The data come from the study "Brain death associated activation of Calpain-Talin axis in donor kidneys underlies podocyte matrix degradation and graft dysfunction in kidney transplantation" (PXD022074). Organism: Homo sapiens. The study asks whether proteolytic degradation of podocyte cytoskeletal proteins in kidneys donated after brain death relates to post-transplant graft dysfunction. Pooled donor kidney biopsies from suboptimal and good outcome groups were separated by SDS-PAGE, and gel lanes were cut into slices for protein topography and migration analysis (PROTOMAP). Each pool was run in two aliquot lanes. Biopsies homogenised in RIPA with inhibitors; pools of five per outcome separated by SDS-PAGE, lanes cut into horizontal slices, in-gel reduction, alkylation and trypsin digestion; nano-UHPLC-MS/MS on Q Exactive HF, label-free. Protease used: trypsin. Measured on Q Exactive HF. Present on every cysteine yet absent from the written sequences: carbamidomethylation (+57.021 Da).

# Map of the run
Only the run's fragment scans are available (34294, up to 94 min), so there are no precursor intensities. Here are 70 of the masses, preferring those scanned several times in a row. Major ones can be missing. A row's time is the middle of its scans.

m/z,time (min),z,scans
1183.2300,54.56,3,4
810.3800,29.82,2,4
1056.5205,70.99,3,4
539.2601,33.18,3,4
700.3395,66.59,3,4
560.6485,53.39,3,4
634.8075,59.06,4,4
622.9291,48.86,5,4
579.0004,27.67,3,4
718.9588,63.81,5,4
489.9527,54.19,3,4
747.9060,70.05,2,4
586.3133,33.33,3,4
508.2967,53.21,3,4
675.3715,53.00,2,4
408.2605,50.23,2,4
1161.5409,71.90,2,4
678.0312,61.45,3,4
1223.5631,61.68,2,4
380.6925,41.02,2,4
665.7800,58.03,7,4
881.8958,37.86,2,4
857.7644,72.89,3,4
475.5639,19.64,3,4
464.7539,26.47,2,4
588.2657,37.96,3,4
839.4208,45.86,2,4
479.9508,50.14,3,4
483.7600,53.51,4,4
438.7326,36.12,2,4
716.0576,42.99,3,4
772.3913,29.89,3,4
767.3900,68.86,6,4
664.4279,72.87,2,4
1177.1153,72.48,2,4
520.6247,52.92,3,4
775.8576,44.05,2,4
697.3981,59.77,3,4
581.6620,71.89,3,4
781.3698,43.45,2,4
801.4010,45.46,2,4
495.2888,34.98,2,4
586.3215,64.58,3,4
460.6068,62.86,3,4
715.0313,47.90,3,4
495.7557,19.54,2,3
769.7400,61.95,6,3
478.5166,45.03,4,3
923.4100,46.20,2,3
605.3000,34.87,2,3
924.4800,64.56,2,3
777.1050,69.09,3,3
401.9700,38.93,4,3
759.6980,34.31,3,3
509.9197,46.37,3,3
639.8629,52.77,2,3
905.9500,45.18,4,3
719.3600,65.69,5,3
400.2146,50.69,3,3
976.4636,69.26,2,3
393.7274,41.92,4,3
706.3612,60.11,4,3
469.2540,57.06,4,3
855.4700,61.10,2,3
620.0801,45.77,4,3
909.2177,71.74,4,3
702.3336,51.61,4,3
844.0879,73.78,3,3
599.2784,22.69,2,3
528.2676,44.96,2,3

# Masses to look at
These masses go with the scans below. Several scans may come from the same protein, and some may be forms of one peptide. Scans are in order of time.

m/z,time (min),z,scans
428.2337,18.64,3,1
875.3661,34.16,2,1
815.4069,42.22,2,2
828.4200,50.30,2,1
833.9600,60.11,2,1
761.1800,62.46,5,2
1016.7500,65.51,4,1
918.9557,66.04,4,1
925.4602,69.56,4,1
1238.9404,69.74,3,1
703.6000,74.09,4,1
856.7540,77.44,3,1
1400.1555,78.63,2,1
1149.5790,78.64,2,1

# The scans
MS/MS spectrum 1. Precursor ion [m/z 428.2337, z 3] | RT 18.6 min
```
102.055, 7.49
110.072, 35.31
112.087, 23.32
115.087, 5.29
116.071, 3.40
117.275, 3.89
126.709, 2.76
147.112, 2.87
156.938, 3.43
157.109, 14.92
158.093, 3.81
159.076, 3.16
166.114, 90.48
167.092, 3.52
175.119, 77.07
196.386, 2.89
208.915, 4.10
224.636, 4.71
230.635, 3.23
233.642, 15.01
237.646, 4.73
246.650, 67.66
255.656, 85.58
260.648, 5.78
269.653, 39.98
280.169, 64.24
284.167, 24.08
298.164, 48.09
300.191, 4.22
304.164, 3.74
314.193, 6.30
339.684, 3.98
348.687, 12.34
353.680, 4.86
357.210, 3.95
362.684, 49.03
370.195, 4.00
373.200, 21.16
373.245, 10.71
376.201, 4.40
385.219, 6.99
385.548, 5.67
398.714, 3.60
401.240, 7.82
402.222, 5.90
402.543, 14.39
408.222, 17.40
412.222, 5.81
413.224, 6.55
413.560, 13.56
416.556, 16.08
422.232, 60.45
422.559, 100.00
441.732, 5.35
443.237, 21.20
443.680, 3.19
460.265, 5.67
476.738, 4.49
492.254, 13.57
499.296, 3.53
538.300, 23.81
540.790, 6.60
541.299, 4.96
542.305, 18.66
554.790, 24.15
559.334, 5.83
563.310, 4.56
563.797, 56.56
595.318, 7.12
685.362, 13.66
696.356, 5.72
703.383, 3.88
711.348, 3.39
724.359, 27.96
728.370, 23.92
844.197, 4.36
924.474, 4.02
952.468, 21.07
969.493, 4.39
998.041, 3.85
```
Annotated peaks:
y1: 175.119
y2++: 166.114
y3: 460.265
y3++: 230.635
y4: 559.334
y4++: 280.169
y6++: 373.200
y7++: 441.732
y8++: 492.254
y9+++: 385.219
b2: 300.191
b3: 401.240
b4: 538.300
b4++: 269.653
b5: 595.318
b5++: 298.164
b6: 724.359
b6++: 362.684
b7++: 412.222
b8: 952.468
b8++: 476.738
b9++: 554.790
y1-H2O: 157.109
y1-NH3: 158.093
y2-NH3: 314.193
y3-NH3: 443.237
y4-NH3: 542.305
y6-NH3: 728.370
b4-H2O++: 260.648
b6-H2O++: 353.680
a1: 102.055
a3: 373.245
a8: 924.474
p-H2O+++: 422.232
p-NH3+++: 422.559
imm H: 110.072
imm R-NH3: 112.087
Best hit: EK(me3)THGEVERR
P(correct): 90%
Competing matches: none

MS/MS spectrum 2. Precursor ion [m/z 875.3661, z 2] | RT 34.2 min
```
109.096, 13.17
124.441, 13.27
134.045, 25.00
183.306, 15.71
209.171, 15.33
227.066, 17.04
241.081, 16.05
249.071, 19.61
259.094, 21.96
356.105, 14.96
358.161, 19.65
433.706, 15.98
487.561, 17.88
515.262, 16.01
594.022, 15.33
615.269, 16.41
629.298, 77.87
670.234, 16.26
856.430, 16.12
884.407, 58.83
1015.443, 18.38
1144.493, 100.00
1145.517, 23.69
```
Annotated peaks:
y1: 134.045
y2: 249.071
b4: 515.262
b5: 629.298
b8: 884.407
b9: 1015.443
b10: 1144.493
b8-H2O++: 433.706
a8: 856.430
EE-H2O internal: 241.081
EE internal: 259.094
EVE internal: 358.161
Best hit: ERQTNPSAMEVEEDD
P(correct): 99%
Competing matches: none

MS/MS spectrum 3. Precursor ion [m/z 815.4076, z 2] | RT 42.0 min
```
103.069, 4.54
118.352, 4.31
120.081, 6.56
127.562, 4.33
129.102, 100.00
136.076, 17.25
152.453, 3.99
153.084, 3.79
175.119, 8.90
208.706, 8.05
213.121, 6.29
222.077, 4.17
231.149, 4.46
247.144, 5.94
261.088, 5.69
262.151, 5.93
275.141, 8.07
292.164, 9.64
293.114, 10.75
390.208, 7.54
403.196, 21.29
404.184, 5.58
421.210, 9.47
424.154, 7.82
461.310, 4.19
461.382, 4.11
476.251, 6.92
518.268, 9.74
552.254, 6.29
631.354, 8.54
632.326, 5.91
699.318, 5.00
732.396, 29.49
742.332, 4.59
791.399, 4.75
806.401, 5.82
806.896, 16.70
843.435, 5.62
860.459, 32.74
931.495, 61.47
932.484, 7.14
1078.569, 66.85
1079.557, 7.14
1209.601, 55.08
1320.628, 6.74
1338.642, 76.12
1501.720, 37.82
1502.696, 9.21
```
Annotated peaks:
y1: 175.119
y2: 262.151
y3: 390.208
y4: 518.268
y5: 631.354
y6: 732.396
y7: 860.459
y8: 931.495
y9: 1078.569
y10: 1209.601
y11: 1338.642
y12: 1501.720
b2: 292.164
b3: 421.210
b4: 552.254
b5: 699.318
y7-NH3: 843.435
y11-H2O: 1320.628
b2-NH3: 275.141
b3-H2O: 403.196
b3-NH3: 404.184
p-H2O++: 806.401
p-NH3++: 806.896
EM internal: 261.088
YE internal: 293.114
YEM internal: 424.154
imm F: 120.081
imm Y: 136.076
Best hit: KYEMFAQTLQQSR
P(correct): 99%
Competing matches: none

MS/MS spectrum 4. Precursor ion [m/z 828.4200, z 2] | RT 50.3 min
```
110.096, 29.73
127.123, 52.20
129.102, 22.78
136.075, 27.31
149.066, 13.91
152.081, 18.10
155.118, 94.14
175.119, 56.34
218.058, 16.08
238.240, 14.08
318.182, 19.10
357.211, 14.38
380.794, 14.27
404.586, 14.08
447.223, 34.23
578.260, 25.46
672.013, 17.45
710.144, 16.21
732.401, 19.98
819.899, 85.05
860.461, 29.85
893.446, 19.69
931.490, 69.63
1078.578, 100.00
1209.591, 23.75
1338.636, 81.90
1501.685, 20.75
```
Compared with scan 3, this peptide measures about 26.02 Da heavier. Shared peaks include scan 3's y1, y6, y7, y8, y9, y10 and y11. Shifted by that mass: scan 3's b2 to 318.182, b3 to 447.223.
Annotated peaks:
y1: 175.119
y6: 732.401
y7: 860.461
y8: 931.490
y9: 1078.578
y10: 1209.591
y11: 1338.636
y12: 1501.685
b1: 155.118
b2: 318.182
b3: 447.223
b4: 578.260
a1: 127.123
p-NH3++: 819.899
imm Y: 136.075
Best hit: (+26)-KYEMFAQTLQQSR
P(correct): 90%
Competing matches: none

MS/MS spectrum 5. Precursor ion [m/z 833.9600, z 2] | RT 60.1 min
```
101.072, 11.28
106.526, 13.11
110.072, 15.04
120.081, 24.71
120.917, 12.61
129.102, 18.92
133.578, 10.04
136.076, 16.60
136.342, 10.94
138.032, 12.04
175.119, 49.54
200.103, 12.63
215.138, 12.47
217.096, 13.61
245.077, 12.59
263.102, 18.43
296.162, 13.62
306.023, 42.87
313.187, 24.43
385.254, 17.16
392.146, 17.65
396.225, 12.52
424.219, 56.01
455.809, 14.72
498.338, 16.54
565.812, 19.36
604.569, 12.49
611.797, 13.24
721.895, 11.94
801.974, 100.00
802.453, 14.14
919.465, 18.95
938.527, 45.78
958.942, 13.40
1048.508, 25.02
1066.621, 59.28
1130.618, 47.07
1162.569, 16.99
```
Annotated peaks:
y1: 175.119
y3: 385.254
y4: 498.338
y9: 1130.618
y9++: 565.812
y12++: 721.895
b3: 296.162
b4: 424.219
y8-CH4SO: 938.527
y9-CH4SO: 1066.621
a4: 396.225
LAQ internal: 313.187
imm Q: 101.072
Best hit: (pyro)-QLAQIKEM(ox)VELPLR
P(correct): 99%
Competing matches: none

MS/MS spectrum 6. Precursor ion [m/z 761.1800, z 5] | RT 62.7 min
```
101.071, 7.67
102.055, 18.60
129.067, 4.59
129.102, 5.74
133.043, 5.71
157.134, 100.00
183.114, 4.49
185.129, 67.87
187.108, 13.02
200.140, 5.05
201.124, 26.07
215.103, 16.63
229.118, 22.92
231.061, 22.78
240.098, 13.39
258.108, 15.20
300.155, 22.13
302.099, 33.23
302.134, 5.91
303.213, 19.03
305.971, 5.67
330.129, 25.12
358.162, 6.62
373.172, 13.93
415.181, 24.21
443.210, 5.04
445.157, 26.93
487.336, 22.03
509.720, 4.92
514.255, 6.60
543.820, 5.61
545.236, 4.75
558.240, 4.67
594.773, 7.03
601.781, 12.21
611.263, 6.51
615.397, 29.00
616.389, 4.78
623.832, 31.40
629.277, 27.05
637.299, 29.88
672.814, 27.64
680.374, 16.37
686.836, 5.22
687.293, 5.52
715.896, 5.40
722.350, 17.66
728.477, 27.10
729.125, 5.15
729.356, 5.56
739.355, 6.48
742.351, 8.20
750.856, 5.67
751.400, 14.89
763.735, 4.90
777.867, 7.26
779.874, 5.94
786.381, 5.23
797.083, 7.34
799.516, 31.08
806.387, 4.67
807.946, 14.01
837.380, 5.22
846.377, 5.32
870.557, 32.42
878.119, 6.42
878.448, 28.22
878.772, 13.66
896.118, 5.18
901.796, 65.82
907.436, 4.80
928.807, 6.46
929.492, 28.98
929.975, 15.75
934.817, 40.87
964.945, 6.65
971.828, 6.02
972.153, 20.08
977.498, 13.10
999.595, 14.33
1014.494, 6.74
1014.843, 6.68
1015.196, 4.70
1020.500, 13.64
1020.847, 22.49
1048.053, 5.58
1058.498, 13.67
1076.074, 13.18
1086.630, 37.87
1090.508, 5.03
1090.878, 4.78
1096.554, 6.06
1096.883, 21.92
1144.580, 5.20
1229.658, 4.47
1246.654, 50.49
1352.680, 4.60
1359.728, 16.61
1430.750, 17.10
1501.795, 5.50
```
Annotated peaks:
y2: 303.213
y4: 487.336
y5: 615.397
y6: 728.477
y7: 799.516
y8: 870.557
y9: 999.595
y10: 1086.630
y10++: 543.820
y11: 1246.654
y11++: 623.832
y12: 1359.728
y12++: 680.374
y13: 1430.750
y13++: 715.896
y14: 1501.795
y14++: 751.400
y15++: 807.946
y18++: 929.492
y21++: 1076.074
y22++: 1144.580
y23+++: 797.083
y25+++: 878.448
y26++: 1352.680
y29+++: 1020.847
y31+++: 1096.883
b2: 185.129
b3: 300.155
b4: 415.181
b5: 514.255
b6: 629.277
b7: 742.351
y1-H2O: 129.102
y3-NH3++: 200.140
b6-H2O: 611.263
b16-NH3++: 846.377
a2: 157.134
GA internal: 129.067
DV-CO internal: 187.108
DL-CO internal: 201.124
DV internal: 215.103
DL internal: 229.118
DD internal: 231.061
EQ-H2O internal: 240.098
EQ internal: 258.108
ADD internal: 302.099
DDV internal: 330.129
DLE internal: 358.162
DVDL internal: 443.210
DDVD internal: 445.157
imm Q: 101.071
imm E: 102.055
imm C(cam): 133.043
Best hit: LADDVDLEQVAN(deam)ETHGHVGADLAALCSEAALQAIRK
P(correct): 75%
Competing matches: LADDVDLEQVANETHGHVGADLAALCSEAALQAIRK picked at isotope +1 (10%)

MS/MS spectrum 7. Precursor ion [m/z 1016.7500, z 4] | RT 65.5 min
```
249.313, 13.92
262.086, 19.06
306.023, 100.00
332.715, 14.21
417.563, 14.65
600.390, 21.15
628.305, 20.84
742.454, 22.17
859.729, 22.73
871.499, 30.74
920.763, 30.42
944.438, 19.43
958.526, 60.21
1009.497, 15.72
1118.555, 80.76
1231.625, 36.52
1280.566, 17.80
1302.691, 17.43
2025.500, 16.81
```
Annotated peaks:
y5: 600.390
y7: 742.454
y8: 871.499
y9: 958.526
y10: 1118.555
y11: 1231.625
y12: 1302.691
b2: 262.086
b26+++: 920.763
b27+++: 944.438
Best hit: NM(ox)KLADDVDLEQVANETHGHVGADLAALCSEAALQAIR picked at isotope +2
P(correct): 50%
Competing matches: NM(ox)KLADDVDLEQVAN(deam)ETHGHVGADLAALCSEAALQAIR picked at isotope +1 (10%)

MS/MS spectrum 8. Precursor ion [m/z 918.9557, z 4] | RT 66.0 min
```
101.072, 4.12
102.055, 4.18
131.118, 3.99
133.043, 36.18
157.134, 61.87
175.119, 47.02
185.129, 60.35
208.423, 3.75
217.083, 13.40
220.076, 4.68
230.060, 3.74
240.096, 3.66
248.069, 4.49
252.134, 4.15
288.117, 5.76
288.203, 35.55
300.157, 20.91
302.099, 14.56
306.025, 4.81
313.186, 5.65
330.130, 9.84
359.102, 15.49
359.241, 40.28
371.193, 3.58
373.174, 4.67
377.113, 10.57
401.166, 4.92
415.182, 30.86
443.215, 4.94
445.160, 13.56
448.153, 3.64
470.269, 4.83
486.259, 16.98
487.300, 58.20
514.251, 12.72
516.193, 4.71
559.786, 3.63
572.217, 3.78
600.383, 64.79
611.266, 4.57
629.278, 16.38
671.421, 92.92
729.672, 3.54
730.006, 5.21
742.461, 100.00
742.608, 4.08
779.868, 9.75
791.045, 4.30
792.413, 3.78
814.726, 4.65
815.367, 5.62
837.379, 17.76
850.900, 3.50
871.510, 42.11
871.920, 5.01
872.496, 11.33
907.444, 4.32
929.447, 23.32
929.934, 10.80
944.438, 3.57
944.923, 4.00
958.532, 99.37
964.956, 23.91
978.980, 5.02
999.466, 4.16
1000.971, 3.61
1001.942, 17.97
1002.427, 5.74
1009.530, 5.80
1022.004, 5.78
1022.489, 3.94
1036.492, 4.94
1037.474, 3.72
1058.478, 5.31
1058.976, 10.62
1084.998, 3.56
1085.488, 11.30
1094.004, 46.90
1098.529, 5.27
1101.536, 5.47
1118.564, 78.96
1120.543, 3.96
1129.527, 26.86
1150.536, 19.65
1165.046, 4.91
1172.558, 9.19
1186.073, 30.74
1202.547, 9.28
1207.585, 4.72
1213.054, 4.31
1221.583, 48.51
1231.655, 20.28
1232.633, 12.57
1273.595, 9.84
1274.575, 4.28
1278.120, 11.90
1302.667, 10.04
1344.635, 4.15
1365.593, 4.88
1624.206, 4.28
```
Annotated peaks:
y1: 175.119
y2: 288.203
y3: 359.241
y4: 487.300
y5: 600.383
y6: 671.421
y7: 742.461
y8: 871.510
y9: 958.532
y10: 1118.564
y10++: 559.786
y11: 1231.655
b2: 185.129
b3: 300.157
b4: 415.182
b5: 514.251
b6: 629.278
b9: 999.466
b10: 1098.529
b19++: 1000.971
b20++: 1036.492
b21++: 1094.004
b21+++: 729.672
b22++: 1150.536
b23++: 1186.073
b23+++: 791.045
b24++: 1221.583
b24+++: 814.726
b25++: 1278.120
y4-NH3: 470.269
y10-NH3: 1101.536
y15-H2O++: 792.413
b6-H2O: 611.266
b21-H2O++: 1084.998
b21-NH3++: 1085.488
a2: 157.134
a5: 486.259
SE internal: 217.083
CS-CO internal: 220.076
CS-H2O internal: 230.060
CS internal: 248.069
SEA internal: 288.117
ADD internal: 302.099
ALQ internal: 313.186
DDV internal: 330.130
CSE-H2O internal: 359.102
LEQ internal: 371.193
CSE internal: 377.113
ADDV internal: 401.166
DVDL internal: 443.215
DDVD internal: 445.160
CSEA internal: 448.153
imm Q: 101.072
imm E: 102.055
imm C(cam): 133.043
b21+++ isotope: 730.006
Best hit: LADDVDLEQVANETHGHVGADLAALCSEAALQAIR
P(correct): 99%
Competing matches: none

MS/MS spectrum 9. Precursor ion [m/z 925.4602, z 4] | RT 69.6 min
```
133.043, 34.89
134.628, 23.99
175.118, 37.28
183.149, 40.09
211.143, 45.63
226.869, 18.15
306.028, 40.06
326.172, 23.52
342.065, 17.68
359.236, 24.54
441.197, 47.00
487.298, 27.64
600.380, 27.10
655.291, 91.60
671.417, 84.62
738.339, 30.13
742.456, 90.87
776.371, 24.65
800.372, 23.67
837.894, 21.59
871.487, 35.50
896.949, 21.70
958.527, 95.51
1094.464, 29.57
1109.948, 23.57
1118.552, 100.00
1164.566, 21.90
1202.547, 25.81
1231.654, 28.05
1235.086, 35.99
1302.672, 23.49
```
Annotated peaks:
y1: 175.118
y3: 359.236
y4: 487.298
y5: 600.380
y6: 671.417
y7: 742.456
y9: 958.527
y10: 1118.552
y12: 1302.672
b2: 211.143
b3: 326.172
b4: 441.197
b6: 655.291
b21+++: 738.339
a2: 183.149
imm C(cam): 133.043
Best hit: (+26)-LADDVDLEQVANETHGHVGADLAALCSEAALQAIR
P(correct): 40%
Competing matches: none

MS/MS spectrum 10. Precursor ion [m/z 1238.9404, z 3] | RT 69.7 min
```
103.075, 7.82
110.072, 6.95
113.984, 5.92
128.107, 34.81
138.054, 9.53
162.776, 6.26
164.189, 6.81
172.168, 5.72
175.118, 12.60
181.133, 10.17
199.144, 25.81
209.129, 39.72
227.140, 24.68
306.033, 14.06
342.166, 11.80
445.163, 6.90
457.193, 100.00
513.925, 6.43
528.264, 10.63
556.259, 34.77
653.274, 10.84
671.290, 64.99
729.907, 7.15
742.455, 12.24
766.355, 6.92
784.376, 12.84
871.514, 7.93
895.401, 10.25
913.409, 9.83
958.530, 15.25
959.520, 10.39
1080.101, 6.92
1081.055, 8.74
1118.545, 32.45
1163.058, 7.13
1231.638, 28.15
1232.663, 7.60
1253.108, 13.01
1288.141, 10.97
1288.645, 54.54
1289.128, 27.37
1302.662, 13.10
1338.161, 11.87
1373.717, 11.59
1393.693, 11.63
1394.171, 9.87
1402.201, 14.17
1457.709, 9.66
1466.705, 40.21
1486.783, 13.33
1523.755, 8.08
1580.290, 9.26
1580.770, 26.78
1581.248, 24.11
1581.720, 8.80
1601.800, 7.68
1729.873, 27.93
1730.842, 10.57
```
Against scan 8, this peptide measures about 42.01 Da heavier. The peaks in common include that scan's y1, y7, y8, y9, y10 and y11. Moved by the same mass: that scan's b2 to 227.140, b3 to 342.166, b4 to 457.193, b5 to 556.259, b6 to 671.290.
Annotated peaks:
y1: 175.118
y7: 742.455
y8: 871.514
y9: 958.530
y10: 1118.545
y11: 1231.638
y12: 1302.662
y13: 1373.717
y14: 1486.783
y15: 1601.800
y17: 1729.873
y25++: 1288.141
y30++: 1580.290
b2: 227.140
b3: 342.166
b4: 457.193
b5: 556.259
b6: 671.290
b7: 784.376
b8: 913.409
y28-NH3++: 1457.709
b2-H2O: 209.129
b6-H2O: 653.274
b7-H2O: 766.355
b8-H2O: 895.401
b22-NH3++: 1163.058
a1: 128.107
a2: 199.144
a5: 528.264
imm H: 110.072
Best hit: (ac)-LADDVDLEQVANETHGHVGADLAALCSEAALQAIR
P(correct): 85%
Competing matches: none

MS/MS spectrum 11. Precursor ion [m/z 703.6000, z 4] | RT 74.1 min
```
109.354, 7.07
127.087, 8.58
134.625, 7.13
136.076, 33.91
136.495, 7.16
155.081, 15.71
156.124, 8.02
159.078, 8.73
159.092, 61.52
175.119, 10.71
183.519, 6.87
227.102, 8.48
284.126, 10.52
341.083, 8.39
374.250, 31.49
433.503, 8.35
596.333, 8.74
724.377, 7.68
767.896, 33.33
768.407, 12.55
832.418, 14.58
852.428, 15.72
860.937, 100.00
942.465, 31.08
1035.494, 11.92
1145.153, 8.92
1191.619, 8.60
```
Annotated peaks:
y1: 175.119
y3: 374.250
y12++: 724.377
y13++: 767.896
y14++: 832.418
y15++: 860.937
b2: 155.081
b3: 284.126
y15-NH3++: 852.428
a2: 127.087
PE internal: 227.102
imm W: 159.092
Best hit: GPELLTM(ox)WFGESEANVREIFDKAR
P(correct): 90%
Competing matches: none

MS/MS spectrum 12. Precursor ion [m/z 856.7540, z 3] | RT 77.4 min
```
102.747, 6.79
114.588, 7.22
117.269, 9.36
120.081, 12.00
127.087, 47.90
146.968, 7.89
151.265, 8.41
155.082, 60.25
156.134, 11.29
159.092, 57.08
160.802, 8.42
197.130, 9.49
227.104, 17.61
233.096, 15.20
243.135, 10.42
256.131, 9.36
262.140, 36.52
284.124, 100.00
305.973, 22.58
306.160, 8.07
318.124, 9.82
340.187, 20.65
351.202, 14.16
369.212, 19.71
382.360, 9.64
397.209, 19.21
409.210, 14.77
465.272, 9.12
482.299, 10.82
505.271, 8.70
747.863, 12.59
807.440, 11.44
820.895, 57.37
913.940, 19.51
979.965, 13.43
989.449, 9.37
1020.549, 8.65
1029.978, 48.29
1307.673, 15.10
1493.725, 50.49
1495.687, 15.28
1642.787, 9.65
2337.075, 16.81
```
Annotated peaks:
y2: 262.140
y3: 409.210
y6: 807.440
y8: 1020.549
y11: 1307.673
y13: 1493.725
y14++: 820.895
y15++: 913.940
y17++: 1029.978
b2: 155.082
b3: 284.124
b4: 397.209
y4-NH3: 505.271
a2: 127.087
a3: 256.131
a4: 369.212
PE internal: 227.104
TM internal: 233.096
EL internal: 243.135
PEL internal: 340.187
imm F: 120.081
imm W: 159.092
Best hit: GPELLTMWFGESEANVREIFDK
P(correct): 99%
Competing matches: none

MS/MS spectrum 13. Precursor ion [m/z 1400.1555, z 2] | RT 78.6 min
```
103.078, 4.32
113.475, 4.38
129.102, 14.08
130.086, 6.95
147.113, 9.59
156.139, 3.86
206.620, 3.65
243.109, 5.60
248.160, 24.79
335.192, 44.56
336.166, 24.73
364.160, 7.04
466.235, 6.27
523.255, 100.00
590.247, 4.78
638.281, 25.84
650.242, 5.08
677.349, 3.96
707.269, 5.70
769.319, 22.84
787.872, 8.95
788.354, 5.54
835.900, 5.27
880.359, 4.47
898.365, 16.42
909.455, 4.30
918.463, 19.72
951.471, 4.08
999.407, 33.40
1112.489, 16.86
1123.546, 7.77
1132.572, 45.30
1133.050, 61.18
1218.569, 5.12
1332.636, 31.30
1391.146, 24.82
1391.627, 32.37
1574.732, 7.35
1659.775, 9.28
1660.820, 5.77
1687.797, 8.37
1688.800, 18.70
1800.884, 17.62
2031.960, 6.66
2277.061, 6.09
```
Annotated peaks: no assignments
Best hit: unassigned

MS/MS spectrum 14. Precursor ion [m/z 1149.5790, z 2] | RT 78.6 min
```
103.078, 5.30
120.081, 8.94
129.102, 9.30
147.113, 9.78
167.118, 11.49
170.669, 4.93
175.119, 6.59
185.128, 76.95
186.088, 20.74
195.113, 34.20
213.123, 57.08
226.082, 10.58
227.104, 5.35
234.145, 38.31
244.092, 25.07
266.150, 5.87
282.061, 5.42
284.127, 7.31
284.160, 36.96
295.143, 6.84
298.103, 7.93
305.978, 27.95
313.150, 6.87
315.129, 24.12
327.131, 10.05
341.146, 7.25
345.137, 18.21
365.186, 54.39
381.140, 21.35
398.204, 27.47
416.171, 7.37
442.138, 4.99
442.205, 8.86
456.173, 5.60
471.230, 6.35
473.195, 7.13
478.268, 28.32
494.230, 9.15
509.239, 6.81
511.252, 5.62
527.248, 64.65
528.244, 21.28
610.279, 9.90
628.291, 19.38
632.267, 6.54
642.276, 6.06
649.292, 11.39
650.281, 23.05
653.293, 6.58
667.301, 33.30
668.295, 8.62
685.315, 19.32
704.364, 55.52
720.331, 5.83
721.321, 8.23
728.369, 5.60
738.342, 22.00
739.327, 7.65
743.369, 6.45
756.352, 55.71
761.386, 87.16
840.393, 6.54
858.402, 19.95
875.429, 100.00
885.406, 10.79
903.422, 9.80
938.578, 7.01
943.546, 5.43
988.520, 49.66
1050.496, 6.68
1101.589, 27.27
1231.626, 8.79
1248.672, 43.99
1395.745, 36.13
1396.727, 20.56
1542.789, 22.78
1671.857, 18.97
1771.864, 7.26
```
Annotated peaks:
y1: 147.113
y2: 234.145
y3: 365.186
y4: 478.268
y6: 704.364
y7: 761.386
y8: 875.429
y9: 988.520
y10: 1101.589
y11: 1248.672
y12: 1395.745
y13: 1542.789
b2: 213.123
b3: 284.160
b4: 398.204
b5: 527.248
b6: 628.291
b7: 685.315
b8: 756.352
b9: 903.422
b10: 1050.496
y1-H2O: 129.102
y7-H2O: 743.369
y8-NH3: 858.402
y11-NH3: 1231.626
b2-H2O: 195.113
b3-H2O: 266.150
b5-H2O: 509.239
b6-H2O: 610.279
b7-H2O: 667.301
b7-NH3: 668.295
b8-H2O: 738.342
b8-NH3: 739.327
b9-H2O: 885.406
a2: 185.128
AN internal: 186.088
NE-H2O internal: 226.082
PE internal: 227.104
NE internal: 244.092
FF internal: 295.143
ANE internal: 315.129
PEIM internal: 471.230
imm F: 120.081
Best hit: (ac)-AVANETGAFFFLINGPEIMSK
P(correct): 80%
Competing matches: none

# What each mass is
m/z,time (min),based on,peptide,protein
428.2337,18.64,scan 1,EK(me3)THGEVERR,VCP
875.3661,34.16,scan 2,ERQTNPSAMEVEEDD,VCP
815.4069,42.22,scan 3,KYEMFAQTLQQSR,VCP
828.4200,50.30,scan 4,(+26)-KYEMFAQTLQQSR,VCP
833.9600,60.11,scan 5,(pyro)-QLAQIKEM(ox)VELPLR,VCP
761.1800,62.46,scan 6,LADDVDLEQVAN(deam)ETHGHVGADLAALCSEAALQAIRK (uncertain),VCP
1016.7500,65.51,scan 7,NM(ox)KLADDVDLEQVANETHGHVGADLAALCSEAALQAIR picked at isotope +2 (only a guess),"VCP, if the peptide is right"
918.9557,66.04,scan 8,LADDVDLEQVANETHGHVGADLAALCSEAALQAIR,VCP
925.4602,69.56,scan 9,(+26)-LADDVDLEQVANETHGHVGADLAALCSEAALQAIR (only a guess),"VCP, if the peptide is right"
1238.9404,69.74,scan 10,(ac)-LADDVDLEQVANETHGHVGADLAALCSEAALQAIR,VCP
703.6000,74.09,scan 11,GPELLTM(ox)WFGESEANVREIFDKAR,VCP
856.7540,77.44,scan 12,GPELLTMWFGESEANVREIFDK,VCP
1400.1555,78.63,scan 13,unknown,-
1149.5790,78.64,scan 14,(ac)-AVANETGAFFFLINGPEIMSK (uncertain),"VCP, if the peptide is right"

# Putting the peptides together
- Scans 1, 2, 3, 4, 5, 6, 8, 10, 11 and 12: 8 peptides of Transitional endoplasmic reticulum ATPase (VCP, P55072). These scans cover residues 212-225, 314-323, 390-425, 544-567, 712-726 and 754-766 of its 806 residues. Scans 7, 9 and 14 may belong here too.